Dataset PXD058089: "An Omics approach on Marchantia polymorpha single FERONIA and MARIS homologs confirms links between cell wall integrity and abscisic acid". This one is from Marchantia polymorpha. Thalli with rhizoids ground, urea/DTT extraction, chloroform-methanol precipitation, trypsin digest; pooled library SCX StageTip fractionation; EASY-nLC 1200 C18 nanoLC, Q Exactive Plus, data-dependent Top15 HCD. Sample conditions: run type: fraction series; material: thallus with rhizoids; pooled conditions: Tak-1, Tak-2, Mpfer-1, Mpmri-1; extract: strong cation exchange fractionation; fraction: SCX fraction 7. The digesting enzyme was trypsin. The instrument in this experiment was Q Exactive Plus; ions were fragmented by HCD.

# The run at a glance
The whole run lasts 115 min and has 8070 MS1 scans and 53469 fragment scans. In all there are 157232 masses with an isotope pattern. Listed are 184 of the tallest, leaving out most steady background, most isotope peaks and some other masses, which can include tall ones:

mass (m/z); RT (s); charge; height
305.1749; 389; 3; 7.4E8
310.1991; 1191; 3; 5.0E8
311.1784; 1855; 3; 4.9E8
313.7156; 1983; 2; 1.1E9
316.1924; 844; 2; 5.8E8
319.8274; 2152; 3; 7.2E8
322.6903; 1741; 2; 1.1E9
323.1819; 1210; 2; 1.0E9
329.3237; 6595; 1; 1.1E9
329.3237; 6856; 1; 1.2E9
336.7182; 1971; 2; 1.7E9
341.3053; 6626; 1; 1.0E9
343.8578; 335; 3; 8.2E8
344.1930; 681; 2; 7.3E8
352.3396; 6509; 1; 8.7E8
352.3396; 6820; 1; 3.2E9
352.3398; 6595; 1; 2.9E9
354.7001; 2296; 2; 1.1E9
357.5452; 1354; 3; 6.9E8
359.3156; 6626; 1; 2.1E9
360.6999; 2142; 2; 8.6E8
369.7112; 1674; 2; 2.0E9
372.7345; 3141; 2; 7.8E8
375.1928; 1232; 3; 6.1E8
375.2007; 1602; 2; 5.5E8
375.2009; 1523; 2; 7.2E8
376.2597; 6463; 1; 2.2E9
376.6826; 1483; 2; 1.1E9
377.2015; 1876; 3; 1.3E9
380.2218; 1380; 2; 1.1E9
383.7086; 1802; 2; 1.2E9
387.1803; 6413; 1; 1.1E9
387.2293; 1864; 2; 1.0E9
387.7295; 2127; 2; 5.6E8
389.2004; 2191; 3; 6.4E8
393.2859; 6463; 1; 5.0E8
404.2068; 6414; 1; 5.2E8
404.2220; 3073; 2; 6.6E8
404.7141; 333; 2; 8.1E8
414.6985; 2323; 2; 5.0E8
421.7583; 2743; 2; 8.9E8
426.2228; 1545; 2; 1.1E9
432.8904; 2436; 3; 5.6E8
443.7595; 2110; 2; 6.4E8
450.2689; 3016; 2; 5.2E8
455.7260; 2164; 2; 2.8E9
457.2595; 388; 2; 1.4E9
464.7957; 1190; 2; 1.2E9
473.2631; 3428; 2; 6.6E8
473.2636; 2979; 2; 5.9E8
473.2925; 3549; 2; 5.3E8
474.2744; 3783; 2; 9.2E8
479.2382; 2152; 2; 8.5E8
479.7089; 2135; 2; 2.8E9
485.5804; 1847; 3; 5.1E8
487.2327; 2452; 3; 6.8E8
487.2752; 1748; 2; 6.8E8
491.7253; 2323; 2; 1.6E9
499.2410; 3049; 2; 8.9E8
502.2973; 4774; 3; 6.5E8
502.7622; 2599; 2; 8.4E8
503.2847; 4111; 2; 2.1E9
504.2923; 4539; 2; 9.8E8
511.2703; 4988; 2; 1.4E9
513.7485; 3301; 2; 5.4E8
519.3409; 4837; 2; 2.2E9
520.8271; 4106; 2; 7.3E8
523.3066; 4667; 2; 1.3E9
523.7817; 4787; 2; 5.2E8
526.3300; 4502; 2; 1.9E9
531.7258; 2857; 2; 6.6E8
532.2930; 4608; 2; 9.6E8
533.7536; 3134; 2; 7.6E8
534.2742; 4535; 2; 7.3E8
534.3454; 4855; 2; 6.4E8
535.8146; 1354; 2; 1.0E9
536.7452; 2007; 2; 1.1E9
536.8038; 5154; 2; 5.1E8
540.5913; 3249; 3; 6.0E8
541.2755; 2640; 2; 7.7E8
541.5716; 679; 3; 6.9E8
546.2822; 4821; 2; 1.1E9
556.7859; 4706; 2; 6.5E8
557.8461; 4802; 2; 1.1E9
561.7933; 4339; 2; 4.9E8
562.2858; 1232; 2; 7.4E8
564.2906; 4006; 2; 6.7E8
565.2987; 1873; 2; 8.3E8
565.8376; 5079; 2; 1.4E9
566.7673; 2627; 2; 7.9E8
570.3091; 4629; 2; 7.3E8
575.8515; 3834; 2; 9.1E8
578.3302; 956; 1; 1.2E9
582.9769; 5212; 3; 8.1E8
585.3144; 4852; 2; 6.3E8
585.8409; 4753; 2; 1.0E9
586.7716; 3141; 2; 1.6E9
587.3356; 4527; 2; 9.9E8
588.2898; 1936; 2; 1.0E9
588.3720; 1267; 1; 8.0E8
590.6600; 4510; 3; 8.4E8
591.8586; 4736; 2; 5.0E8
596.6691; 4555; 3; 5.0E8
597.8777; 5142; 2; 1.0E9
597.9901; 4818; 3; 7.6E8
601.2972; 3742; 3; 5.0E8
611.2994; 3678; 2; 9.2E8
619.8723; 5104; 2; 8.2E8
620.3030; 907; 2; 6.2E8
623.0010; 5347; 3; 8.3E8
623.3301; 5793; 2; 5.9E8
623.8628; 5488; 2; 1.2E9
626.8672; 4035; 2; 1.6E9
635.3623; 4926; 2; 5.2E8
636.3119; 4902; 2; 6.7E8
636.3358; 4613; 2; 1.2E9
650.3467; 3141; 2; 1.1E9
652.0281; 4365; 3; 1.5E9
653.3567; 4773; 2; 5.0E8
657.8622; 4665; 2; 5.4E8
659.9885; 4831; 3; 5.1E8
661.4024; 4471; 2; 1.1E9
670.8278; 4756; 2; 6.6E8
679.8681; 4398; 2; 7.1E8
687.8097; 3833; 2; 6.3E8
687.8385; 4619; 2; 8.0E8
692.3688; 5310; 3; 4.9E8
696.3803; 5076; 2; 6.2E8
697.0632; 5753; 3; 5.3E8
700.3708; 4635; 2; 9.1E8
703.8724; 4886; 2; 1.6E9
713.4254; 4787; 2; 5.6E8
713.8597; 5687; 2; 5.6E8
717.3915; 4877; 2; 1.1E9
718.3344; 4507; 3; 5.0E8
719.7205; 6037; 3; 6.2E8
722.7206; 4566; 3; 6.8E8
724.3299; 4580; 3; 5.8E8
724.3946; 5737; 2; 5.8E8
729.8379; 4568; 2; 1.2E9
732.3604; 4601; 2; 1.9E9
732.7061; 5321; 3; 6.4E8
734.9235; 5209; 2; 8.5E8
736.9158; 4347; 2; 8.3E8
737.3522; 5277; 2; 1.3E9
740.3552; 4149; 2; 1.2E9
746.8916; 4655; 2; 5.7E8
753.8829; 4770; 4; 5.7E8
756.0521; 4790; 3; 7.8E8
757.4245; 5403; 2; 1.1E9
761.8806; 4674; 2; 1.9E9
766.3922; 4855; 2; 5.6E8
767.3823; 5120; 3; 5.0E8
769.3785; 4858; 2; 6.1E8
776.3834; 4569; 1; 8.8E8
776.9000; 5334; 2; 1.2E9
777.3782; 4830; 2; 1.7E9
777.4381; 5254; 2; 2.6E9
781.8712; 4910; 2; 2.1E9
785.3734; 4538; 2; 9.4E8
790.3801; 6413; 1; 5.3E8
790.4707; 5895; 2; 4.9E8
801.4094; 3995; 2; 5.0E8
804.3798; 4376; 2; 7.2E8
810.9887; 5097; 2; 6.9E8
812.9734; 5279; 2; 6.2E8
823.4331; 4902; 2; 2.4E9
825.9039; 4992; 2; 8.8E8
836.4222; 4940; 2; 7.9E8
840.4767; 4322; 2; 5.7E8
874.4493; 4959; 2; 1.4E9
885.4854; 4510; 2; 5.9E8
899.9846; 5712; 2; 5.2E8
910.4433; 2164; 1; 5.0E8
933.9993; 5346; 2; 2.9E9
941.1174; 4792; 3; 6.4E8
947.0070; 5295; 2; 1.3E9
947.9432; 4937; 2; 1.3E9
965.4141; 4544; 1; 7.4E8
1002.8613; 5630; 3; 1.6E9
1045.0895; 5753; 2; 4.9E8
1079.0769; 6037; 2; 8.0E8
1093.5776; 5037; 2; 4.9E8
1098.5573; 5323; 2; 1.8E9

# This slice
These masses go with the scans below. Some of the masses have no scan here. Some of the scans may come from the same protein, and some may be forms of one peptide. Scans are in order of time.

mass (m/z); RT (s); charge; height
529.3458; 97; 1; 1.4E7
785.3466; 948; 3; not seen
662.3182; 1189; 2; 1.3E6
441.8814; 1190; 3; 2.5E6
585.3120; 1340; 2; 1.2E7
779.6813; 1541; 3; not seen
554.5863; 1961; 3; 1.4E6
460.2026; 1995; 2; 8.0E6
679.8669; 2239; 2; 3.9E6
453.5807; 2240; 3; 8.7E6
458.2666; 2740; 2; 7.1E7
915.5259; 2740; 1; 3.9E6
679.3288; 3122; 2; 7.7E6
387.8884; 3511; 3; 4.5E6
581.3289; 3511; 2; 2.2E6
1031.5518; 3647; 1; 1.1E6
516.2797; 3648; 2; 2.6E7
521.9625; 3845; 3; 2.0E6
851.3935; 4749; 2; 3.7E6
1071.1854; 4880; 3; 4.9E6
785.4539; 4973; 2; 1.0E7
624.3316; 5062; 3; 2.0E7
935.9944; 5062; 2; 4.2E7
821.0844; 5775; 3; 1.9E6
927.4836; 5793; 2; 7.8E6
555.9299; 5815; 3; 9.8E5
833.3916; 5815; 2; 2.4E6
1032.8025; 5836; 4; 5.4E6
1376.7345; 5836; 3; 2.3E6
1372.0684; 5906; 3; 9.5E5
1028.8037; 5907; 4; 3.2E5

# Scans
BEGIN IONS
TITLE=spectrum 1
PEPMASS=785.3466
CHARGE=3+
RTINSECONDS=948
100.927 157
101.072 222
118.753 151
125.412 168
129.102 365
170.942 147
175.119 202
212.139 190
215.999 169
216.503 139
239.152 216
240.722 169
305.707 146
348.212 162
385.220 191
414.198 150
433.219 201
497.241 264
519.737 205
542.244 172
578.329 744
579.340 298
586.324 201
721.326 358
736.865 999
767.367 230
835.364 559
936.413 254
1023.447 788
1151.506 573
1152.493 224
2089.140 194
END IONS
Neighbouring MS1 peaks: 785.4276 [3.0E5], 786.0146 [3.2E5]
Fragment assignments:
a(1): 101.072
y(1): 175.119
b(2)-H2O: 239.152
b(3): 385.220
y(4): 433.219
b(4)-NH3: 497.241
b(9)-NH3^2+: 519.737
y(7): 721.326
y(8): 835.364
y(9): 936.413
y(10): 1023.447
y(12): 1151.506
Peptide call: QKQEPMANQM(+15.99)GASTNSSNNSGR selected as M+1
Estimated probability: 0.45
Alternative assignments: QKQEPM(+15.99)ANQMGASTNSSNNSGR selected as M+1, probability 0.45
The site of the modification is ambiguous.
Protein: C3H1-type domain-containing protein (Mp_1g09040, A0AAF6AN51)

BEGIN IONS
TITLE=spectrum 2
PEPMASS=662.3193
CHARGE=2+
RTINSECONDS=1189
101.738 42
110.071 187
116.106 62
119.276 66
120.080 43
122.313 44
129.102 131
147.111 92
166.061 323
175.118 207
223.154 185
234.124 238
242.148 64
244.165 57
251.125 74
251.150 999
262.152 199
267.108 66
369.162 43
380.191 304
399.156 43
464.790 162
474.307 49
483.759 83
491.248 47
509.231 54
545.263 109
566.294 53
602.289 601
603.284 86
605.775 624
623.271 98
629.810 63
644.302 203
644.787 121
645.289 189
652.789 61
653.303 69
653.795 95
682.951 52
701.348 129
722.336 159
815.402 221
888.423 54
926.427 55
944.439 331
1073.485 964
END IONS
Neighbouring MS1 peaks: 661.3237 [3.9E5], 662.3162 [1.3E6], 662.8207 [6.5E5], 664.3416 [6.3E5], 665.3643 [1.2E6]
Fragment assignments:
immonium H: 110.071
y(1): 175.118
a(2): 223.154
b(2): 251.150
y(2): 262.152
int. HE: 267.108
b(3): 380.191
b(4): 509.231
y(5): 545.263
y(6): 602.289
y(11)^2+: 605.775
b(5): 623.271
precursor-H2O^2+: 653.303
precursor-NH3^2+: 653.795
y(7): 701.348
b(6): 722.336
y(8): 815.402
y(9)-H2O: 926.427
y(9): 944.439
y(10): 1073.485
Peptide call: LHEENVGPGESR
Estimated probability: 0.99
Protein: C3H1-type domain-containing protein (Mp_1g09040, A0AAF6AN51)

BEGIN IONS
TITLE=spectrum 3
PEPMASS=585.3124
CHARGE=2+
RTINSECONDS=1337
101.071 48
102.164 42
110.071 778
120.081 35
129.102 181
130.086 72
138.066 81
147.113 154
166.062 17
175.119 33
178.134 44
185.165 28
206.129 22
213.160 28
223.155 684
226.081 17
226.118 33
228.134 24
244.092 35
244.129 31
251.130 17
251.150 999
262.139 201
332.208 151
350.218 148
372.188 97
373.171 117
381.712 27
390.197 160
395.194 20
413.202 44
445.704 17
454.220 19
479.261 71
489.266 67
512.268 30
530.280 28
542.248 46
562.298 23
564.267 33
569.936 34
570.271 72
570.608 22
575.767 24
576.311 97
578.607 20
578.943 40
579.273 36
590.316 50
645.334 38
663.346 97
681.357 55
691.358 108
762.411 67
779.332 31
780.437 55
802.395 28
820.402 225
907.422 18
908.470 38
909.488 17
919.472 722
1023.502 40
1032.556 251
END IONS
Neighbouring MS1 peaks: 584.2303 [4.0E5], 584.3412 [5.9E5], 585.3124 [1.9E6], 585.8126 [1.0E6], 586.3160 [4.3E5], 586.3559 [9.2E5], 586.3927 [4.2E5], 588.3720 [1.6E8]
Fragment assignments:
immonium Q: 101.071
immonium H: 110.071
y(1)-H2O: 129.102
y(1)-NH3: 130.086
y(1): 147.113
int. LV-CO: 185.165
int. LV: 213.160
a(2): 223.155
int. VQ: 228.134
int. QD: 244.092
y(2)-H2O: 244.129
b(2): 251.150
y(2): 262.139
b(3)-H2O: 332.208
b(3): 350.218
y(3)-H2O: 372.188
y(3)-NH3: 373.171
b(7)-H2O^2+: 381.712
y(3): 390.197
b(4): 479.261
y(4): 489.266
b(5)-H2O: 562.298
precursor-H2O^2+: 576.311
y(5): 590.316
b(6)-H2O: 663.346
b(6): 681.357
y(6): 691.358
b(7)-H2O: 762.411
y(7)-H2O: 802.395
y(7): 820.402
y(8): 919.472
b(9): 1023.502
y(9): 1032.556
Peptide call: HLVETTVQDK
Estimated probability: 0.99
Protein: Putative gamma-glutamylcyclotransferase (Mp_1g28640, A0AAF6AVA9)

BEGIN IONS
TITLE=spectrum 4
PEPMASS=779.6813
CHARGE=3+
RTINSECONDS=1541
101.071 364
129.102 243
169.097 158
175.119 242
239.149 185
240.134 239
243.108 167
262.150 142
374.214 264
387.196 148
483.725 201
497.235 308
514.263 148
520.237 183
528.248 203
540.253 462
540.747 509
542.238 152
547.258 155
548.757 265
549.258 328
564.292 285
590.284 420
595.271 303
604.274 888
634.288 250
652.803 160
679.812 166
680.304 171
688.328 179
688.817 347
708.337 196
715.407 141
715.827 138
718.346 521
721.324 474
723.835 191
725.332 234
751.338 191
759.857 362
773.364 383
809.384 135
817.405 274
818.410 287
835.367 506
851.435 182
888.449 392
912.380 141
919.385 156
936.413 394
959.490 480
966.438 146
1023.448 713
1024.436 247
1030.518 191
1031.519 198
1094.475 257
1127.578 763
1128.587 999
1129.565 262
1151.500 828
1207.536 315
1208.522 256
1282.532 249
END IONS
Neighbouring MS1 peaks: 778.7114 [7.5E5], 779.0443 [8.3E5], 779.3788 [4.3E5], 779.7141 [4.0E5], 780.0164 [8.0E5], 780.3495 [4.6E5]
Fragment assignments:
a(1): 101.071
y(1): 175.119
b(2)-H2O: 239.149
b(2)-NH3: 240.134
b(4)-NH3: 497.235
b(4): 514.263
b(9)^2+: 528.248
int. PMANQ: 542.238
y(5): 547.258
y(6): 634.288
y(7): 721.324
b(6)-NH3: 725.332
y(8): 835.367
y(18)^2+: 912.380
y(9)-NH3: 919.385
y(9): 936.413
y(10): 1023.448
y(11): 1094.475
y(12): 1151.500
y(13): 1282.532
Peptide call: QKQEPMANQMGASTNSSNNSGR
Estimated probability: 0.99
Protein: C3H1-type domain-containing protein (Mp_1g09040, A0AAF6AN51)
Looks chimeric with: ETRPSHQENQPAAAVQTDAQR [z=3] - y(3) 374.214, b(3) 387.196, b(6) 708.337, y(6) 718.346, y(8) 888.449, y(9) 959.490, y(11) 1127.578

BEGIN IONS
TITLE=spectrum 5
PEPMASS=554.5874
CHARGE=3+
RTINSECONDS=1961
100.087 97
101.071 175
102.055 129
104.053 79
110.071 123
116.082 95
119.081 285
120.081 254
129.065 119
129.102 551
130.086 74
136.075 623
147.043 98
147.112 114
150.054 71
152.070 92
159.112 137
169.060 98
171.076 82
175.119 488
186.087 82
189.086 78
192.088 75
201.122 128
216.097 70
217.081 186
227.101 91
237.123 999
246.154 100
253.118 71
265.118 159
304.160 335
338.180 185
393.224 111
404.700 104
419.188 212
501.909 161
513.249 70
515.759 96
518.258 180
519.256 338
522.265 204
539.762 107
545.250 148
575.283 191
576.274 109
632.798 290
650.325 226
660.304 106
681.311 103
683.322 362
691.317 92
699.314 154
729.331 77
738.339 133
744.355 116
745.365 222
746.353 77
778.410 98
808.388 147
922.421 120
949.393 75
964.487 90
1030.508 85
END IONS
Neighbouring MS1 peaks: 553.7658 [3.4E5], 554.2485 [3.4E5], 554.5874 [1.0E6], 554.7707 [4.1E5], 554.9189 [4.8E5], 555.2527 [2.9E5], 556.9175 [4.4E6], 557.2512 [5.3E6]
Fragment assignments: none made
Peptide call: unassigned

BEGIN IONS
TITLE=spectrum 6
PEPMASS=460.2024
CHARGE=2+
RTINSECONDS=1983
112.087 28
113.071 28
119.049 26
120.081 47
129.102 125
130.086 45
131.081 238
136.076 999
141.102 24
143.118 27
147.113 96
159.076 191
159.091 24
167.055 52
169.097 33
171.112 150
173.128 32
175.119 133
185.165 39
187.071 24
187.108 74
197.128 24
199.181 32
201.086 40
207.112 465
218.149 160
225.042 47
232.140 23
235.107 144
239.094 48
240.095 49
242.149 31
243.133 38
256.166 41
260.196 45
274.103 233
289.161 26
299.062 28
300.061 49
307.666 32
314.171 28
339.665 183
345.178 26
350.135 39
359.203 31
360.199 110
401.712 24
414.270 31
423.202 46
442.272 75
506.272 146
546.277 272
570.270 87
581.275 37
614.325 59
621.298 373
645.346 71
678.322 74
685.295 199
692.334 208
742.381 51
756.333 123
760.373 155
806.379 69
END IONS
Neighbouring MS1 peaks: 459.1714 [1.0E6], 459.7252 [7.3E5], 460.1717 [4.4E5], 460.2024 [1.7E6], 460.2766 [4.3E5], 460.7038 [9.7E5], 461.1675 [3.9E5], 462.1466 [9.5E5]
Fragment assignments:
immonium R-NH3: 112.087
immonium F: 120.081
immonium Y: 136.076
y(1): 175.119
a(2): 207.112
b(2): 235.107
b(3): 350.135
y(3)-CH4SO: 359.203
y(3): 423.202
y(4)-CH4SO: 506.272
y(4): 570.270
y(5)-CH4SO: 621.298
y(5): 685.295
y(6)-CH4SO: 692.334
y(6): 756.333
Peptide call: YADFTM(+15.99)R
Estimated probability: 0.99
Protein: GYF domain-containing protein (AXG93_1231s1160, A0A176VRI1)

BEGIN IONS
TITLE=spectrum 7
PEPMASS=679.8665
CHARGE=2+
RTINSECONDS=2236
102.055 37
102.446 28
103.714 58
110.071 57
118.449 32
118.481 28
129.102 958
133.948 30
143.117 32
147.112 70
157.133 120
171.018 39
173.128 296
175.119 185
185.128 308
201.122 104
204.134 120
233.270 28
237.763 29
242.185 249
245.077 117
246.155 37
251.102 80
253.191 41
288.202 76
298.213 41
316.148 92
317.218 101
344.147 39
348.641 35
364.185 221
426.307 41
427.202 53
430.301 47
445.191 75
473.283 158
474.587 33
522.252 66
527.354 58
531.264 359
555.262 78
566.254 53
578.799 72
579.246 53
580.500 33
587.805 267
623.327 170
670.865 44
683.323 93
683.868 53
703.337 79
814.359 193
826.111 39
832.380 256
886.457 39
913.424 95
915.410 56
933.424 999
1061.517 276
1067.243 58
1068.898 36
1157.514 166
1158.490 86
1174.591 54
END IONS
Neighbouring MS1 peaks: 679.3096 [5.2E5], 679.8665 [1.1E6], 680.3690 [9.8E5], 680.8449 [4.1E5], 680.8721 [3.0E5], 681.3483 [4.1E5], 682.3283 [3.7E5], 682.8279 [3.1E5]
Fragment assignments:
immonium E: 102.055
a(2): 157.133
y(1): 175.119
b(2): 185.128
int. LK: 242.185
int. ED: 245.077
y(2): 246.155
b(3): 298.213
b(4): 426.307
y(4): 473.283
b(5): 527.354
y(9)^2+: 531.264
y(10)-H2O^2+: 578.799
y(10)^2+: 587.805
y(11)^2+: 623.327
precursor-H2O^2+: 670.865
y(6): 703.337
y(7)-H2O: 814.359
y(7): 832.380
b(8): 886.457
y(8)-H2O: 915.410
y(8): 933.424
y(9): 1061.517
y(10): 1174.591
Peptide call: LALKTEDDVQAR
Estimated probability: 0.99
Protein: GYF domain-containing protein (AXG93_1231s1160, A0A176VRI1)

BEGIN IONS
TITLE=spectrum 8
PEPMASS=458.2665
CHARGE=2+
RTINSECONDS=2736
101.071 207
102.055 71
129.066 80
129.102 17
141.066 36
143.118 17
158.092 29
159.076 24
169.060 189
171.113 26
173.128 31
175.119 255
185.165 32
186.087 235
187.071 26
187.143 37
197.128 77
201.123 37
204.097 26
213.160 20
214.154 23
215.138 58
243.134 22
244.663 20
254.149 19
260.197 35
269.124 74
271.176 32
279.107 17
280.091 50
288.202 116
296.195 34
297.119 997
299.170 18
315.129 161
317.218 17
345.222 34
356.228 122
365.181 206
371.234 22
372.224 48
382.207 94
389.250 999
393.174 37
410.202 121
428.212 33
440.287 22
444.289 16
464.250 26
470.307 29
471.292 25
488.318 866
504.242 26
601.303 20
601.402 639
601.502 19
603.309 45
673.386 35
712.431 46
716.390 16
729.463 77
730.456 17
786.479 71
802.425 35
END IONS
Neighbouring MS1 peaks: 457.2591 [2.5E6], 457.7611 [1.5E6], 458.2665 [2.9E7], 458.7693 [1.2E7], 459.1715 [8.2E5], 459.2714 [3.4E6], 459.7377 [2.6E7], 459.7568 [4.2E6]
Fragment assignments:
immonium Q: 101.071
a(1): 102.055
y(1)-NH3: 158.092
a(2): 159.076
b(2)-H2O: 169.060
int. VT-CO: 173.128
y(1): 175.119
int. LV-CO: 185.165
int. GQ: 186.087
b(2): 187.071
int. TL-CO: 187.143
int. TL-H2O: 197.128
int. VT: 201.123
int. LV: 213.160
int. TL: 215.138
y(4)^2+: 244.663
y(2)-NH3: 271.176
y(2): 288.202
b(3)-H2O: 297.119
int. GQL: 299.170
b(3): 315.129
y(6)-H2O^2+: 356.228
y(3)-NH3: 372.224
y(3): 389.250
b(4)-H2O: 410.202
b(4): 428.212
y(4)-H2O: 470.307
y(4)-NH3: 471.292
y(4): 488.318
y(5): 601.402
y(6)-NH3: 712.431
y(6): 729.463
y(7): 786.479
Peptide call: EGQLVTLR
Estimated probability: 0.99
Protein: Large ribosomal subunit protein uL2c (rpl2, P06378)

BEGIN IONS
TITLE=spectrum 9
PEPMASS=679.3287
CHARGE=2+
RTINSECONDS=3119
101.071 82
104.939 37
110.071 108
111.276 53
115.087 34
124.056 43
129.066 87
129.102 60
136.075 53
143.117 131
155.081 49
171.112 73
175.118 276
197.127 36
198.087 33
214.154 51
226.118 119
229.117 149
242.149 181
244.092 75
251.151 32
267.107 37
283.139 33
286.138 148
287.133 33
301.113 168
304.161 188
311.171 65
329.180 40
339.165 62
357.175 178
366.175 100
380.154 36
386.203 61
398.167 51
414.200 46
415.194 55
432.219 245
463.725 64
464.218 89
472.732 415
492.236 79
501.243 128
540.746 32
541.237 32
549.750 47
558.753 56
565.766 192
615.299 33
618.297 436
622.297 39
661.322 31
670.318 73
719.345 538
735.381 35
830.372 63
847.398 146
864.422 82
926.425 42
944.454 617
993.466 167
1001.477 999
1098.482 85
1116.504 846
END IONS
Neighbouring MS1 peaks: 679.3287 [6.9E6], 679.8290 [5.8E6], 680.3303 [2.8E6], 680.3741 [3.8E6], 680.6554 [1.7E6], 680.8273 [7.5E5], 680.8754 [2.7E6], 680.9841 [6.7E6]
Fragment assignments:
a(2): 101.071
b(2): 129.066
int. GI-CO: 143.117
int. GP: 155.081
int. GI: 171.112
y(1): 175.118
a(3): 214.154
int. PQ: 226.118
int. ID: 229.117
b(3): 242.149
int. GPQ: 283.139
int. GID: 286.138
y(2)-NH3: 287.133
y(2): 304.161
a(4): 329.180
b(4)-H2O: 339.165
b(4): 357.175
a(5): 386.203
int. DGPQ: 398.167
b(5): 414.200
y(3)-NH3: 415.194
y(3): 432.219
y(7)-H2O^2+: 463.725
y(7)-NH3^2+: 464.218
y(7)^2+: 472.732
y(8)-H2O^2+: 492.236
y(8)^2+: 501.243
y(9)-H2O^2+: 549.750
y(9)^2+: 558.753
y(10)^2+: 615.299
y(4): 618.297
precursor-H2O^2+: 670.318
y(5): 719.345
y(6)-NH3: 830.372
y(6): 847.398
b(9): 926.425
y(7): 944.454
y(8): 1001.477
y(9): 1116.504
Peptide call: AGIDGPQTWQER
Estimated probability: 0.99
Protein: GYF domain-containing protein (AXG93_1231s1160, A0A176VRI1)

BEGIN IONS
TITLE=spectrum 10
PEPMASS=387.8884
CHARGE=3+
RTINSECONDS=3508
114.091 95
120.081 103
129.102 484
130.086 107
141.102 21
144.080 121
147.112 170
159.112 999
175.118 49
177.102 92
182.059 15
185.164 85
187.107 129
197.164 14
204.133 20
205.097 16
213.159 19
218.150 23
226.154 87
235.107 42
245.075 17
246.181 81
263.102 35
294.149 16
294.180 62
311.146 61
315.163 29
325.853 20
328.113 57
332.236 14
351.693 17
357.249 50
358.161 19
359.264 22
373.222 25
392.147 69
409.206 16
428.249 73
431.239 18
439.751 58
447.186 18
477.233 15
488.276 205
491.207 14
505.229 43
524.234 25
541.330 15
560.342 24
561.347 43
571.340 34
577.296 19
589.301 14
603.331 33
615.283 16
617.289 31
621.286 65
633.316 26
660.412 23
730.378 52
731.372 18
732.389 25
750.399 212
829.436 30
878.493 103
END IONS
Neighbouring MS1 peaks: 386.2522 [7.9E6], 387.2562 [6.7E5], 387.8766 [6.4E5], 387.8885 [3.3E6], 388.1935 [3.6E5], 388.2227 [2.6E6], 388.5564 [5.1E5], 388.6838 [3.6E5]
Fragment assignments:
immonium F: 120.081
y(1)-H2O: 129.102
y(1)-NH3: 130.086
y(1): 147.112
a(2): 159.112
int. IV-CO: 185.164
b(2): 187.107
int. IV: 213.159
int. PK: 226.154
int. FD-CO: 235.107
int. DE: 245.075
y(2): 246.181
int. FD: 263.102
y(8)^3+: 325.853
int. DEI: 358.161
y(3): 359.264
int. PKF: 373.222
int. FDE: 392.147
y(7)-NH3^2+: 431.239
y(7)^2+: 439.751
y(8)^2+: 488.276
int. FDEI: 505.229
y(5): 603.331
int. PKFDE: 617.289
int. PKFDEI: 730.378
y(6)-H2O: 732.389
y(6): 750.399
y(7): 878.493
Peptide call: SVPKFDEIVK
Estimated probability: 0.99
Protein: Large ribosomal subunit protein uL2c (rpl2, P06378)
Looks chimeric with: KELGLPDDFK [z=3] - y(2) 294.180, y(3) 409.206, b(4) 428.249, y(4) 524.234, b(5) 541.330, y(5) 621.286

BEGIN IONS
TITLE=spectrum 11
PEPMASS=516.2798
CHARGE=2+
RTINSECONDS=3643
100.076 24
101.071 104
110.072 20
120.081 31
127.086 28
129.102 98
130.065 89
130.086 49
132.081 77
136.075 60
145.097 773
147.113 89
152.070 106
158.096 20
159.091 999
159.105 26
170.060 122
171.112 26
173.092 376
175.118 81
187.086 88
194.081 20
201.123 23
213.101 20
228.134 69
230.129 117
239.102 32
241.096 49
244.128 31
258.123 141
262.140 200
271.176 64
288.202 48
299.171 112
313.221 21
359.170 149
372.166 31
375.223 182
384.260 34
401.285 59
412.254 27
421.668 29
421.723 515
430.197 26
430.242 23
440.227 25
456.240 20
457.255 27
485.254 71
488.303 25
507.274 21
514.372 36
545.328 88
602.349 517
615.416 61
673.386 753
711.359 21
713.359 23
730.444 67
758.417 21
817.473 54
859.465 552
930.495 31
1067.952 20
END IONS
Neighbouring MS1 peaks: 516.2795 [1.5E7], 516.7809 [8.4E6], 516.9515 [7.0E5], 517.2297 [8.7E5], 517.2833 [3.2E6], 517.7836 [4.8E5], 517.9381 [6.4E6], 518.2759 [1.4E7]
Fragment assignments:
y(1)-H2O: 129.102
y(1)-NH3: 130.086
a(2): 145.097
y(1): 147.113
immonium W: 159.091
int. GI: 171.112
b(2): 173.092
int. GGI: 228.134
int. AW-CO: 230.129
y(2)-H2O: 244.128
int. AW: 258.123
y(2): 262.140
int. AGGI: 299.171
b(3): 359.170
int. WAGG: 372.166
y(3): 375.223
y(8)-NH3^2+: 421.723
y(4): 488.303
precursor-H2O^2+: 507.274
y(5): 545.328
y(6): 602.349
y(7): 673.386
y(8): 859.465
y(9): 930.495
Peptide call: TAWAGGIIDK
Estimated probability: 0.99
Protein: GYF domain-containing protein (AXG93_1231s1160, A0A176VRI1)

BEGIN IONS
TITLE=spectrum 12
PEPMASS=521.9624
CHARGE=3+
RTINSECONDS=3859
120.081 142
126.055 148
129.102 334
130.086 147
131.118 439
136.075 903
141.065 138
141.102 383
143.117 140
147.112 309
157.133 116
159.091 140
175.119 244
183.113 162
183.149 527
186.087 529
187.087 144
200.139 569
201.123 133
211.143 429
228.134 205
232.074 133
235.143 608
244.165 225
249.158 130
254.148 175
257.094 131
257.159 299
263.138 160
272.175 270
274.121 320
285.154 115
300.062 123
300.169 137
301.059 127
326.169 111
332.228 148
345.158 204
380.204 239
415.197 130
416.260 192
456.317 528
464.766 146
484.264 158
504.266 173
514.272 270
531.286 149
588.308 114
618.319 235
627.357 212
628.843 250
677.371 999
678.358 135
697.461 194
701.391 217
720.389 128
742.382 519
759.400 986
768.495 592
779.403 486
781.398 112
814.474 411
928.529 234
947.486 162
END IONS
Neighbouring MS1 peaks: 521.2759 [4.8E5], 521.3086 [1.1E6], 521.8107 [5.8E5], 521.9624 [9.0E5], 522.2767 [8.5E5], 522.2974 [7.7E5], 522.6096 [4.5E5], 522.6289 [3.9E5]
Fragment assignments:
y(1)-H2O: 129.102
y(1)-NH3: 130.086
y(1): 147.112
a(2): 183.149
b(2): 211.143
y(3): 332.228
y(14)^3+: 484.264
y(6): 618.319
y(12)^2+: 628.843
y(13)^2+: 677.371
Peptide call: LPPPIVTDLNGDGKK
Estimated probability: 0.90
Protein: FG-GAP repeat-containing protein (AXG93_3786s1190, A0A176VZM5)
Looks chimeric with: YVTFDGIAR [z=2] - y(1) 175.119, b(2) 263.138, y(4) 416.260, y(5) 531.286, y(6) 678.358, y(7) 779.403

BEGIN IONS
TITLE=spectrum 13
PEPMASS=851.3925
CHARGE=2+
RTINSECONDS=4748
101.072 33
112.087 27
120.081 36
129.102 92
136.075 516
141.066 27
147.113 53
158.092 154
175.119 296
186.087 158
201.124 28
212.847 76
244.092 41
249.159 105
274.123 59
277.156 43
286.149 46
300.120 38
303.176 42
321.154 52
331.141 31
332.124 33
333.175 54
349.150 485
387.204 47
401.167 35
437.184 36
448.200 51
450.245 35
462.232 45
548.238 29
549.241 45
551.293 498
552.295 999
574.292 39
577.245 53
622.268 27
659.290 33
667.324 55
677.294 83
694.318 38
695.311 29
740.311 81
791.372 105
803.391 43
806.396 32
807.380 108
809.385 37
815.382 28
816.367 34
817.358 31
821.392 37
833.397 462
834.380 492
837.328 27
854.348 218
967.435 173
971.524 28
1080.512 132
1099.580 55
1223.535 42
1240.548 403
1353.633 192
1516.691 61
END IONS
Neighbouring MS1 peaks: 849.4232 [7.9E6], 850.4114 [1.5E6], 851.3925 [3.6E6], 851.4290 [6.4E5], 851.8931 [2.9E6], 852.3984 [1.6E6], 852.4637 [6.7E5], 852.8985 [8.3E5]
Fragment assignments:
y(1)-H2O: 129.102
immonium Y: 136.075
y(1): 147.113
a(2): 158.092
b(2): 186.087
int. YI-CO: 249.159
int. IC(+57.02): 274.123
int. YI: 277.156
a(3): 321.154
b(3)-H2O: 331.141
b(3)-NH3: 332.124
y(3): 333.175
b(3): 349.150
int. IC(+57.02)L: 387.204
int. YIC(+57.02): 437.184
y(4): 448.200
b(4): 462.232
y(5): 577.245
b(5): 622.268
y(6): 740.311
y(7)-NH3: 837.328
y(7): 854.348
y(8): 967.435
y(9): 1080.512
y(10)-NH3: 1223.535
y(10): 1240.548
y(11): 1353.633
y(12): 1516.691
Peptide call: NAYIC(+57.02)LINYEDGEK
Estimated probability: 0.99
Protein: a variant or close relative of Large ribosomal subunit protein uL2c (rpl2, P06378)

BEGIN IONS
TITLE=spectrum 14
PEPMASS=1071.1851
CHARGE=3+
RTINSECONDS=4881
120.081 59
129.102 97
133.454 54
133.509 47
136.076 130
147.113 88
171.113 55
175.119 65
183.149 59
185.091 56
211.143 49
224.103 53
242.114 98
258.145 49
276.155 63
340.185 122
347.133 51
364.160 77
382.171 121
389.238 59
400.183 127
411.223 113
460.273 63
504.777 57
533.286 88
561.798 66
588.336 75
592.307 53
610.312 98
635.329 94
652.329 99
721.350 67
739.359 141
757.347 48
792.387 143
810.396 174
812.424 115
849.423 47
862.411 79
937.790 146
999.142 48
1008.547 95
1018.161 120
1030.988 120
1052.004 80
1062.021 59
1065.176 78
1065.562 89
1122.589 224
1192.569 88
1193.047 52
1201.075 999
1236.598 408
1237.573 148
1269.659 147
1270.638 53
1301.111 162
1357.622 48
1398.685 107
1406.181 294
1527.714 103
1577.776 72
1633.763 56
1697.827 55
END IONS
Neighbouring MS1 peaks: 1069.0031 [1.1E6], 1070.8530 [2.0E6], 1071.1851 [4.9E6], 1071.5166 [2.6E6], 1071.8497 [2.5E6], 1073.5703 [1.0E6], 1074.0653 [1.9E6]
Fragment assignments:
immonium F: 120.081
y(1)-H2O: 129.102
immonium Y: 136.076
y(1): 147.113
int. GL: 171.113
int. PL-CO: 183.149
int. PS: 185.091
int. PL: 211.143
int. GPS-H2O: 224.103
int. GPS: 242.114
y(2)-H2O: 258.145
y(2): 276.155
int. PLE: 340.185
b(5)-H2O: 382.171
y(3): 389.238
b(5): 400.183
int. PLEA: 411.223
y(4): 460.273
y(9)^2+: 504.777
y(10)^2+: 533.286
y(11)^2+: 561.798
y(5): 588.336
b(7)-H2O: 592.307
b(7): 610.312
y(12)^2+: 635.329
b(8)-H2O: 721.350
b(8): 739.359
b(9)-H2O: 792.387
b(9): 810.396
y(7): 812.424
y(16)^2+: 849.423
y(9): 1008.547
y(31)^3+: 1018.161
y(21)^2+: 1052.004
precursor-NH3^3+: 1065.176
y(10): 1065.562
y(11): 1122.589
y(24)-NH3^2+: 1192.569
y(24)^2+: 1201.075
y(25)^2+: 1236.598
y(12): 1269.659
y(26)^2+: 1301.111
y(13): 1398.685
y(28)^2+: 1406.181
y(14): 1527.714
y(16): 1697.827
Peptide call: SAGPSPLEAPSNGGGYAGLEEFGGPVSHQALEK selected as M+1
Estimated probability: 0.99
Protein: C3H1-type domain-containing protein (Mp_1g09040, A0AAF6AN51)

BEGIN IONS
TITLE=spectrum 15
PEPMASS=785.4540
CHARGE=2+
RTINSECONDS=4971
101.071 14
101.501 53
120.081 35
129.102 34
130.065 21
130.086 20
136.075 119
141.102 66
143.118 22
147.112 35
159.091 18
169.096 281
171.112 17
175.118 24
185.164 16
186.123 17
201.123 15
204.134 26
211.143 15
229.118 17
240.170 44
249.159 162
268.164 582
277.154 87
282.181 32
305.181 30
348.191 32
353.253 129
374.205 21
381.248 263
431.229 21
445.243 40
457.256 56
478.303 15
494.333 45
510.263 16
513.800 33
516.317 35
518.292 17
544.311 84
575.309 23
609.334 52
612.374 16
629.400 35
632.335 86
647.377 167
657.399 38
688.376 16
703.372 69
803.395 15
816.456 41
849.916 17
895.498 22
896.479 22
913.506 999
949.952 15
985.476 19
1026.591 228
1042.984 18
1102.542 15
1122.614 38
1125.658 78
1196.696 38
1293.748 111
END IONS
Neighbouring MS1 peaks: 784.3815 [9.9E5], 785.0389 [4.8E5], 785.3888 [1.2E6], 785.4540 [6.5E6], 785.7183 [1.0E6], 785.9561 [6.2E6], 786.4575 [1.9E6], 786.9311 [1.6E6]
Fragment assignments:
y(1)-H2O: 129.102
y(1)-NH3: 130.086
immonium Y: 136.075
int. PA-CO: 141.102
int. AV-CO: 143.118
y(1): 147.112
int. PA: 169.096
int. AV: 171.112
y(2)-H2O: 186.123
int. VT: 201.123
y(2): 204.134
int. LP: 211.143
a(2): 249.159
int. PAV: 268.164
b(2): 277.154
int. PLA: 282.181
y(3): 305.181
b(3): 374.205
int. PAVL: 381.248
int. YPAV: 431.229
b(4): 445.243
y(10)^2+: 457.256
int. PAVLP: 478.303
int. PLAGGN: 510.263
y(11)^2+: 513.800
a(5): 516.317
y(5): 518.292
b(5): 544.311
y(6): 575.309
a(6): 629.400
y(7): 632.335
y(14)^2+: 647.377
b(6): 657.399
y(8): 703.372
y(9): 816.456
y(10)-H2O: 895.498
y(10)-NH3: 896.479
y(10): 913.506
y(11): 1026.591
y(12): 1125.658
y(13): 1196.696
y(14): 1293.748
Peptide call: LYPAVLPLAGGNVTGK
Estimated probability: 0.99
Protein: Putative gamma-glutamylcyclotransferase (Mp_1g28640, A0AAF6AVA9)

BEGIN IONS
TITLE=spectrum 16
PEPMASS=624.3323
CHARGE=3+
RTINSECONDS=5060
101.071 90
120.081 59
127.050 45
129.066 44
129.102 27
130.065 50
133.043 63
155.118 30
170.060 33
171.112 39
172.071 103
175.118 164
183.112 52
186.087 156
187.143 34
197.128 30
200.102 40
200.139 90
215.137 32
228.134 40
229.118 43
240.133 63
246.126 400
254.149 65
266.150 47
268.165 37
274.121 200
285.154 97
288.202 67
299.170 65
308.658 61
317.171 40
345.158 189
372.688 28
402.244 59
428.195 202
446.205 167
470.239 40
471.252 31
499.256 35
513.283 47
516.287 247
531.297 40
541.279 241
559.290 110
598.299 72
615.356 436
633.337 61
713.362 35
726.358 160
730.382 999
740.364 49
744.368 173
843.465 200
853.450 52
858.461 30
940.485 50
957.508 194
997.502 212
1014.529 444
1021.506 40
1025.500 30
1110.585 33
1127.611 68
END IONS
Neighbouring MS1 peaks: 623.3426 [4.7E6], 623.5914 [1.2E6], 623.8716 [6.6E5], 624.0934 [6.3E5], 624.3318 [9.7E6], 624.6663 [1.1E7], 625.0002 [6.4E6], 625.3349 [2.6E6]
Fragment assignments:
immonium Q: 101.071
a(1): 133.043
int. IG: 171.112
int. GN: 172.071
y(1): 175.118
int. GQ: 186.087
int. TI-CO: 187.143
int. TI-H2O: 197.128
int. NI-CO: 200.139
int. TI: 215.137
int. NI: 228.134
int. ID: 229.118
a(2): 246.126
b(2): 274.121
int. IGN: 285.154
y(2): 288.202
int. IGQ: 299.170
b(3): 345.158
y(3): 402.244
b(4)-H2O: 428.195
b(4): 446.205
y(4)-NH3: 499.256
y(4): 516.287
a(5): 531.297
b(5)-H2O: 541.279
b(5): 559.290
b(6)-H2O: 598.299
y(5): 615.356
y(6)-NH3: 713.362
b(7)-H2O: 726.358
y(6): 730.382
b(7): 744.368
y(7): 843.465
y(8)-NH3: 940.485
y(8): 957.508
y(9)-NH3: 997.502
y(9): 1014.529
y(10)-NH3: 1110.585
y(10): 1127.611
Peptide call: C(+57.02)LATIGQIGNIDVNNLR
Estimated probability: 0.99
Protein: a variant or close relative of Large ribosomal subunit protein uL2c (rpl2, P06378)

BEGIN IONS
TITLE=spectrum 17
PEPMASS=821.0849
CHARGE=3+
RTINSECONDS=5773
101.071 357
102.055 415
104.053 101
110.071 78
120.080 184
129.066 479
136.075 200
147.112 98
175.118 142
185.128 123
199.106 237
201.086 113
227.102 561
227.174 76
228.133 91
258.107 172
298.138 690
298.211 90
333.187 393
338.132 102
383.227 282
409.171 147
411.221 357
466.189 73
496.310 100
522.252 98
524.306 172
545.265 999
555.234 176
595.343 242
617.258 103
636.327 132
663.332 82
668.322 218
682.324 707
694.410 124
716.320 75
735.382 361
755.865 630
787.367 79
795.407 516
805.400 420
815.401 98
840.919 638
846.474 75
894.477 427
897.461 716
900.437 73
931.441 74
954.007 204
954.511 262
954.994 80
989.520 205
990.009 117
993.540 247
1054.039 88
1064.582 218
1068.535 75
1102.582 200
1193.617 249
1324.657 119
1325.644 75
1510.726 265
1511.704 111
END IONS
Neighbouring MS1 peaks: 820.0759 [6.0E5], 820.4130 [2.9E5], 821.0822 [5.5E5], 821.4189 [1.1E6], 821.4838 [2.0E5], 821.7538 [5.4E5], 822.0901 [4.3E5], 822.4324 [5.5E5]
Fragment assignments:
a(2): 101.071
immonium E: 102.055
immonium M: 104.053
immonium H: 110.071
b(2): 129.066
y(1): 175.118
int. AI: 185.128
int. EP-CO: 199.106
int. AE: 201.086
int. EP: 227.102
int. IL: 227.174
int. AVG: 228.133
b(3): 258.107
int. AEP: 298.138
int. AIL: 298.211
y(3): 333.187
int. PEAI: 411.221
b(5)-H2O: 466.189
int. PEAIL: 524.306
y(5): 545.265
b(6): 555.234
int. PEAILA: 595.343
b(7): 668.322
y(6): 682.324
y(21)^3+: 735.382
y(14)^2+: 755.865
y(7): 795.407
y(15)^2+: 805.400
precursor-NH3^3+: 815.401
y(16)^2+: 840.919
y(8): 894.477
y(17)^2+: 897.461
y(18)^2+: 954.007
y(18)^2+ M+1: 954.511
y(19)^2+: 989.520
y(9): 993.540
y(20)^2+: 1054.039
y(10): 1064.582
y(11): 1193.617
y(12): 1324.657
y(14): 1510.726
Peptide call: GAEPEAILAVGEMEAVVLHPDGTR
Estimated probability: 0.99
Protein: FG-GAP repeat-containing protein (AXG93_3786s1190, A0A176VZM5)

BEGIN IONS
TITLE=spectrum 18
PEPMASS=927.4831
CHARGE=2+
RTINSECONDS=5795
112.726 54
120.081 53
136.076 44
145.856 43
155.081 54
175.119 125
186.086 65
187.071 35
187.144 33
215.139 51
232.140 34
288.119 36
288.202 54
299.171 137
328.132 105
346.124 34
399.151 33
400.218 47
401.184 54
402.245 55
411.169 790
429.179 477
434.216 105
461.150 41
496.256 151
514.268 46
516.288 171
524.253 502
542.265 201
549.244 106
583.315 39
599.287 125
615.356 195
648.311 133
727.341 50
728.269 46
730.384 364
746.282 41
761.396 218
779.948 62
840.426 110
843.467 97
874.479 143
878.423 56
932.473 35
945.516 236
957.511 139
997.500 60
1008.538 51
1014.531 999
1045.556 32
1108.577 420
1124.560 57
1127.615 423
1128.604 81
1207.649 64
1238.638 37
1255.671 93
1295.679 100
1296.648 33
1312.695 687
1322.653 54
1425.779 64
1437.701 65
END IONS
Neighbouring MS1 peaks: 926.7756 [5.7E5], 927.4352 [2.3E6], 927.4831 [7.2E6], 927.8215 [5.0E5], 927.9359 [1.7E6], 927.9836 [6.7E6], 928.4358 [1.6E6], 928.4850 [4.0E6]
Relative to scan 16, the neutral mass is about 17.02 Da lighter. Shared peaks include that scan's y(3), y(4), y(5), y(6), y(7), y(8), y(9) and y(10). Shifted by that mass: that scan's b(3) to 328.132, b(4) to 429.179, b(5) to 542.265, b(7) to 727.341.
Fragment assignments:
y(1): 175.119
int. GQ: 186.086
int. TI-CO: 187.144
int. TI: 215.139
y(2): 288.202
int. IGQ: 299.171
b(3): 328.132
int. TIGQ: 400.218
a(4): 401.184
y(3): 402.245
b(4)-H2O: 411.169
b(4): 429.179
a(5): 514.268
y(4): 516.288
b(5)-H2O: 524.253
b(5): 542.265
b(6): 599.287
y(5): 615.356
b(7): 727.341
y(6): 730.384
b(8): 840.426
y(7): 843.467
y(8): 957.511
y(9)-NH3: 997.500
y(9): 1014.531
y(10): 1127.615
y(11)-NH3: 1238.638
y(11): 1255.671
y(12)-NH3: 1295.679
y(12): 1312.695
y(13): 1425.779
Peptide call: C(+39.99)LATIGQIGNIDVNNLR
Estimated probability: 0.70
Protein: a variant or close relative of Large ribosomal subunit protein uL2c (rpl2, P06378), if the peptide is right

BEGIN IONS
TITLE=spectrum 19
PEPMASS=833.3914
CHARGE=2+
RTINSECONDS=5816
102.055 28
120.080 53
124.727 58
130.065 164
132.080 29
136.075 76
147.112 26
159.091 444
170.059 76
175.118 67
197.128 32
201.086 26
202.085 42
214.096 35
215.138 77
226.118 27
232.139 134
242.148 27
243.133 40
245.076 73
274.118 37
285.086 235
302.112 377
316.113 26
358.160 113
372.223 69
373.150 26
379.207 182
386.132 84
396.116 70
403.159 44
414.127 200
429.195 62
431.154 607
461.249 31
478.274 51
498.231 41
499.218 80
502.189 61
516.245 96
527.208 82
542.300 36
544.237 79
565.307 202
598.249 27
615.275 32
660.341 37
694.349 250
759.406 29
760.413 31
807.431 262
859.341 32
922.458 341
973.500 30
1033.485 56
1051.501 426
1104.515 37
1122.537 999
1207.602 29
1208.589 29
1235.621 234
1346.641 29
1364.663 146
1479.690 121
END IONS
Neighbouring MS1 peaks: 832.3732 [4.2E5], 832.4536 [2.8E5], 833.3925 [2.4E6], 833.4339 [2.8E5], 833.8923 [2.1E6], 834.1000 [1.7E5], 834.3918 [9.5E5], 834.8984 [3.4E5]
Fragment assignments:
immonium E: 102.055
immonium F: 120.080
immonium W: 159.091
y(1): 175.118
int. AE: 201.086
int. EI-CO: 215.138
y(2): 232.139
int. EI: 243.133
int. DE: 245.076
a(2): 274.118
b(2): 302.112
int. AED: 316.113
int. DEI: 358.160
y(3): 379.207
a(3): 403.159
int. DEIA: 429.195
b(3): 431.154
y(4)-NH3: 461.249
y(4): 478.274
a(4): 516.245
b(4): 544.237
y(5): 565.307
b(5): 615.275
y(6): 694.349
y(7): 807.431
b(7): 859.341
y(8): 922.458
y(9)-H2O: 1033.485
y(9): 1051.501
y(10): 1122.537
y(11): 1235.621
y(12)-H2O: 1346.641
y(12): 1364.663
y(13): 1479.690
Peptide call: WDEIAEDIESVFGR
Estimated probability: 0.99
Protein: GYF domain-containing protein (AXG93_1231s1160, A0A176VRI1)

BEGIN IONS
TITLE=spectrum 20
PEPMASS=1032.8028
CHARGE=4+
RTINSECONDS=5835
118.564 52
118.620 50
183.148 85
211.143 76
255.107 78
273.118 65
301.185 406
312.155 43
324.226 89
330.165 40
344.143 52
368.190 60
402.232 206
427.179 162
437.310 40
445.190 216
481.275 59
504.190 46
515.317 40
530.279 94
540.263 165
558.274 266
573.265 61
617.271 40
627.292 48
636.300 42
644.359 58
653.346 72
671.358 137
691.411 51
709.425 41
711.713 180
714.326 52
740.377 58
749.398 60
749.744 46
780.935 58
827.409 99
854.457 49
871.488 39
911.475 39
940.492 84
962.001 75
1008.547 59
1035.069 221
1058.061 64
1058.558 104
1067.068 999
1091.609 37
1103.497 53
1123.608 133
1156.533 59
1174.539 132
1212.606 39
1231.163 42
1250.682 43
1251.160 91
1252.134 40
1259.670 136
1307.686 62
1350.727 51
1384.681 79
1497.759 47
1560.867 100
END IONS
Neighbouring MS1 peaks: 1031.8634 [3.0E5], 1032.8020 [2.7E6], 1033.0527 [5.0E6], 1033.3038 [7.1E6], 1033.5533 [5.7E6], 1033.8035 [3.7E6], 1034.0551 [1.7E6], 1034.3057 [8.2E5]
Fragment assignments:
int. PI-CO: 183.148
int. PI: 211.143
int. GNT-H2O: 255.107
int. GNT: 273.118
y(3): 301.185
int. DTI-H2O: 312.155
int. PIL: 324.226
int. DTI: 330.165
b(3): 344.143
y(4): 402.232
b(4)-H2O: 427.179
int. PILI: 437.310
b(4): 445.190
y(5): 515.317
a(5): 530.279
b(5)-H2O: 540.263
b(5): 558.274
int. PLTNM(+15.99): 573.265
y(6): 644.359
b(6)-H2O: 653.346
b(6): 671.358
y(20)^3+: 711.713
b(7)-H2O: 740.377
y(15)^2+: 780.935
b(8)-H2O: 827.409
y(16)^2+: 854.457
y(8): 871.488
y(17)^2+: 911.475
y(18)^2+: 962.001
y(9): 1008.547
y(20)-CH4SO^2+: 1035.069
y(20)-H2O^2+: 1058.061
y(20)-NH3^2+: 1058.558
y(20)^2+: 1067.068
y(21)-CH4SO^2+: 1091.609
b(10): 1103.497
y(21)^2+: 1123.608
b(11)-H2O: 1156.533
b(11): 1174.539
y(23)^2+: 1231.163
y(24)-NH3^2+: 1251.160
y(24)^2+: 1259.670
y(25)-NH3^2+: 1307.686
y(13): 1350.727
b(13): 1384.681
b(14): 1497.759
y(15): 1560.867
Peptide call: LDDTIISSEEAPILIGNTLPLTNM(+15.99)PLGTAIHNIEITPGK
Estimated probability: 0.99
Protein: Large ribosomal subunit protein uL2c (rpl2, P06378)

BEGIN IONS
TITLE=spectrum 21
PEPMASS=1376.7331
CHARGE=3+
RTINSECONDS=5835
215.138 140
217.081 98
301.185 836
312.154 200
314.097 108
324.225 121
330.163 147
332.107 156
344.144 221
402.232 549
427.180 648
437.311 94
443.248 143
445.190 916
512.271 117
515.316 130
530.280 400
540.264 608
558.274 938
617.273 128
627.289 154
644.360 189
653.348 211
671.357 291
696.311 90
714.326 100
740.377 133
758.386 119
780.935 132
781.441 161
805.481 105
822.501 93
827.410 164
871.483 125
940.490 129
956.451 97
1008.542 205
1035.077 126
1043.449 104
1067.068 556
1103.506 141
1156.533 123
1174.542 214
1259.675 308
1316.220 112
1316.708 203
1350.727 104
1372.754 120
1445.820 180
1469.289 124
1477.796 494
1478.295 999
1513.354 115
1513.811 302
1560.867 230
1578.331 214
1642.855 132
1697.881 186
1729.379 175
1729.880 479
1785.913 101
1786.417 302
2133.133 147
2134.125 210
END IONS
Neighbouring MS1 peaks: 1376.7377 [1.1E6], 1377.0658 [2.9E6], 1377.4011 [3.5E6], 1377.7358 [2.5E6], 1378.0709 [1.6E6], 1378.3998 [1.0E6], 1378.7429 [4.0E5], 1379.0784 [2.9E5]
The same neutral mass as scan 20, in a different charge state and at about the same time. Recurring here: that scan's y(6), y(8), y(9), y(13), y(15), y(15)^2+, y(20)^2+ and y(24)^2+.
Fragment assignments:
int. TI: 215.138
int. DT: 217.081
y(3): 301.185
int. DTI-H2O: 312.154
int. DDT-H2O: 314.097
int. PIL: 324.225
int. DTI: 330.163
int. DDT: 332.107
b(3): 344.144
y(4): 402.232
b(4)-H2O: 427.180
int. PILI: 437.311
int. DTII: 443.248
b(4): 445.190
y(5): 515.316
a(5): 530.280
b(5)-H2O: 540.264
b(5): 558.274
y(6): 644.360
b(6)-H2O: 653.348
b(6): 671.357
b(7)-H2O: 740.377
b(7): 758.386
y(15)^2+: 780.935
y(15)^2+ M+1: 781.441
b(8)-H2O: 827.410
y(8): 871.483
b(9)-H2O: 956.451
y(9): 1008.542
y(20)^2+: 1067.068
b(10): 1103.506
b(11)-H2O: 1156.533
b(11): 1174.542
y(24)^2+: 1259.675
y(13): 1350.727
y(26)^2+: 1372.754
y(28)-NH3^2+: 1469.289
y(15): 1560.867
y(20): 2133.133
y(20) M+1: 2134.125
Peptide call: LDDTIISSEEAPILIGNTLPLTNM(+15.99)PLGTAIHNIEITPGK
Estimated probability: 0.99
Protein: Large ribosomal subunit protein uL2c (rpl2, P06378)

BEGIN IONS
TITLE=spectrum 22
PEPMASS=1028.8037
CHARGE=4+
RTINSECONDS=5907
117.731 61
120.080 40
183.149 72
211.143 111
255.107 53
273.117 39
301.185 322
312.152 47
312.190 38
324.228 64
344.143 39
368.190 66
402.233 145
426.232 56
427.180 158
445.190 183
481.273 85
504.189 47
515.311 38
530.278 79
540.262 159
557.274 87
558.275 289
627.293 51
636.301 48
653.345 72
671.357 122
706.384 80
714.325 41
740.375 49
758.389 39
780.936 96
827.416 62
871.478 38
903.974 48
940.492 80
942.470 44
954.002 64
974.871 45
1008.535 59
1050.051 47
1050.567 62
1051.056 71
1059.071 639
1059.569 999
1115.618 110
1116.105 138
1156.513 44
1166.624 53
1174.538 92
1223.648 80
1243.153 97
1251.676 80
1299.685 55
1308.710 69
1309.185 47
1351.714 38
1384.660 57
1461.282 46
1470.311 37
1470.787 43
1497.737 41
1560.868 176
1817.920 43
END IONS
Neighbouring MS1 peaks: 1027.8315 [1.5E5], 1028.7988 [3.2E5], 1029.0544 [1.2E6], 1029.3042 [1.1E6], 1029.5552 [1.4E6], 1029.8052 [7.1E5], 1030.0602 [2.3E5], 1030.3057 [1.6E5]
Relative to scan 21, the neutral mass is about 15.99 Da lighter. The peaks in common include scan 21's b(11), y(3), y(4), y(5), y(8), y(9), y(15) and y(15)^2+. Moved by the same mass, divided by the ion's charge: that scan's y(20)^2+ to 1059.071, y(24)^2+ to 1251.676.
Fragment assignments:
int. PI-CO: 183.149
int. PI: 211.143
int. GNT-H2O: 255.107
int. GNT: 273.117
y(3): 301.185
int. TLP: 312.190
int. PIL: 324.228
b(3): 344.143
y(4): 402.233
int. NTLP: 426.232
b(4)-H2O: 427.180
b(4): 445.190
y(5): 515.311
a(5): 530.278
b(5)-H2O: 540.262
int. PLTNM: 557.274
b(5): 558.275
b(6)-H2O: 653.345
b(6): 671.357
y(20)^3+: 706.384
b(7)-H2O: 740.375
b(7): 758.389
y(15)^2+: 780.936
b(8)-H2O: 827.416
y(8): 871.478
y(18)^2+: 954.002
y(9): 1008.535
y(20)-H2O^2+: 1050.051
y(20)-NH3^2+: 1050.567
y(20)^2+: 1059.071
y(20)^2+ M+1: 1059.569
y(21)^2+: 1115.618
b(11): 1174.538
y(24)-NH3^2+: 1243.153
y(24)^2+: 1251.676
y(25)-NH3^2+: 1299.685
b(13): 1384.660
y(15): 1560.868
Peptide call: LDDTIISSEEAPILIGNTLPLTNMPLGTAIHNIEITPGK
Estimated probability: 0.90
Protein: Large ribosomal subunit protein uL2c (rpl2, P06378)

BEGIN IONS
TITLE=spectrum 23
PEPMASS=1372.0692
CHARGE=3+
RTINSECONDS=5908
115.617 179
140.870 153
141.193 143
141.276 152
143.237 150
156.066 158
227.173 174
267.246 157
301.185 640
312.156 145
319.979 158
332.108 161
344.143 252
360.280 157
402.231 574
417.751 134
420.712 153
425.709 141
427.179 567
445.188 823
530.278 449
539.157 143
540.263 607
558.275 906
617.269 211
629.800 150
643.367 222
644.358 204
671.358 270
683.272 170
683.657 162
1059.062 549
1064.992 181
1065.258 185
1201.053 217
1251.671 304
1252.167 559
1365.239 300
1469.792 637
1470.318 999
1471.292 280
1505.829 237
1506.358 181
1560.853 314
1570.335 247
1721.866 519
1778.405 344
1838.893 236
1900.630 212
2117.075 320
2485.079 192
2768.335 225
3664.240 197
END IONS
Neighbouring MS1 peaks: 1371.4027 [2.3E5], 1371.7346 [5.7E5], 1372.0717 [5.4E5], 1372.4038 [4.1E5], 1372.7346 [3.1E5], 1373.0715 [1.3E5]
Fragment assignments:
int. II: 227.173
y(3): 301.185
int. DDT: 332.108
b(3): 344.143
y(4): 402.231
b(4)-H2O: 427.179
b(4): 445.188
a(5): 530.278
b(5)-H2O: 540.263
b(5): 558.275
y(6): 644.358
b(6): 671.358
y(20)^2+: 1059.062
y(24)^2+: 1252.167
y(26)^2+: 1365.239
y(28)^2+: 1470.318
y(29)^2+: 1505.829
y(15): 1560.853
y(30)^2+: 1570.335
y(33)^2+: 1721.866
Peptide call: LDDTIISSEEAPILIGN(+0.98)TLPLTNMPLGTAIHNIEITPGK selected as M+1
Estimated probability: 0.85
Protein: Large ribosomal subunit protein uL2c (rpl2, P06378)

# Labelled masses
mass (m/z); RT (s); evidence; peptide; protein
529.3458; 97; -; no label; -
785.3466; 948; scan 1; QKQEPMANQM(+15.99)GASTNSSNNSGR selected as M+1 (site uncertain); C3H1-type domain-containing protein (A0AAF6AN51)
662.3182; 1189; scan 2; LHEENVGPGESR; C3H1-type domain-containing protein (A0AAF6AN51)
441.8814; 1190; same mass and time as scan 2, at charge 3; LHEENVGPGESR; C3H1-type domain-containing protein (A0AAF6AN51)
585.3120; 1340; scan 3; HLVETTVQDK; Putative gamma-glutamylcyclotransferase (A0AAF6AVA9)
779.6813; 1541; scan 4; QKQEPMANQMGASTNSSNNSGR; C3H1-type domain-containing protein (A0AAF6AN51)
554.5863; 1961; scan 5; no label; -
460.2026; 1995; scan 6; YADFTM(+15.99)R; GYF domain-containing protein (A0A176VRI1)
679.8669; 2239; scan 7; LALKTEDDVQAR; GYF domain-containing protein (A0A176VRI1)
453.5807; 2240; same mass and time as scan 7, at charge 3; LALKTEDDVQAR; GYF domain-containing protein (A0A176VRI1)
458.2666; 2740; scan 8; EGQLVTLR; rpl2
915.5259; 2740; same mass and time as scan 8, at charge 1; EGQLVTLR; rpl2
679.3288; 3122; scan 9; AGIDGPQTWQER; GYF domain-containing protein (A0A176VRI1)
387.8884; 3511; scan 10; SVPKFDEIVK; rpl2
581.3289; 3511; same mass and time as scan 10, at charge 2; SVPKFDEIVK; rpl2
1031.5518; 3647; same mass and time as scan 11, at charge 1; TAWAGGIIDK; GYF domain-containing protein (A0A176VRI1)
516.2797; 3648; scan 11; TAWAGGIIDK; GYF domain-containing protein (A0A176VRI1)
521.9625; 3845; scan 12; LPPPIVTDLNGDGKK; FG-GAP repeat-containing protein (A0A176VZM5)
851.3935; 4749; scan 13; NAYIC(+57.02)LINYEDGEK; a variant or close relative of rpl2
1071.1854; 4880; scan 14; SAGPSPLEAPSNGGGYAGLEEFGGPVSHQALEK selected as M+1; C3H1-type domain-containing protein (A0AAF6AN51)
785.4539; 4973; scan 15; LYPAVLPLAGGNVTGK; Putative gamma-glutamylcyclotransferase (A0AAF6AVA9)
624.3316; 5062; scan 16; C(+57.02)LATIGQIGNIDVNNLR; a variant or close relative of rpl2
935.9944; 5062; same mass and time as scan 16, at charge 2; C(+57.02)LATIGQIGNIDVNNLR; a variant or close relative of rpl2
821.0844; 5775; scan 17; GAEPEAILAVGEMEAVVLHPDGTR; FG-GAP repeat-containing protein (A0A176VZM5)
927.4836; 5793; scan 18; C(+39.99)LATIGQIGNIDVNNLR (uncertain); a variant or close relative of rpl2, if the peptide is right
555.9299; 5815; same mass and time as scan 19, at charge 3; WDEIAEDIESVFGR; GYF domain-containing protein (A0A176VRI1)
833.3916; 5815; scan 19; WDEIAEDIESVFGR; GYF domain-containing protein (A0A176VRI1)
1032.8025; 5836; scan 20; LDDTIISSEEAPILIGNTLPLTNM(+15.99)PLGTAIHNIEITPGK; rpl2
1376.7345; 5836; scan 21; LDDTIISSEEAPILIGNTLPLTNM(+15.99)PLGTAIHNIEITPGK; rpl2
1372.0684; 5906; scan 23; LDDTIISSEEAPILIGN(+0.98)TLPLTNMPLGTAIHNIEITPGK selected as M+1; rpl2
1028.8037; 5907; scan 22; LDDTIISSEEAPILIGNTLPLTNMPLGTAIHNIEITPGK; rpl2

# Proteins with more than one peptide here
- Scans 1, 2, 4 and 14: 3 peptides of C3H1-type domain-containing protein (Mp_1g09040, A0AAF6AN51). These scans cover residues 127-148, 190-201 and 268-300 of its 975 residues.
- Scans 3 and 15: 2 peptides of Putative gamma-glutamylcyclotransferase (Mp_1g28640, A0AAF6AVA9). These scans cover residues 52-67 and 91-100 of its 159 residues.
- Scans 6, 7, 9, 11 and 19: 5 peptides of GYF domain-containing protein (AXG93_1231s1160, A0A176VRI1). These scans cover residues 39-50, 158-169, 210-216, 240-249 and 429-442 of its 450 residues.
- Scans 8, 10, 13, 16, 20, 21, 22 and 23: 5 peptides of Large ribosomal subunit protein uL2c (rpl2, P06378) or of its close relatives. Scan 18 may belong here too.
- Scans 12 and 17: 2 peptides of FG-GAP repeat-containing protein (AXG93_3786s1190, A0A176VZM5). These scans cover residues 49-63 and 598-621 of its 702 residues.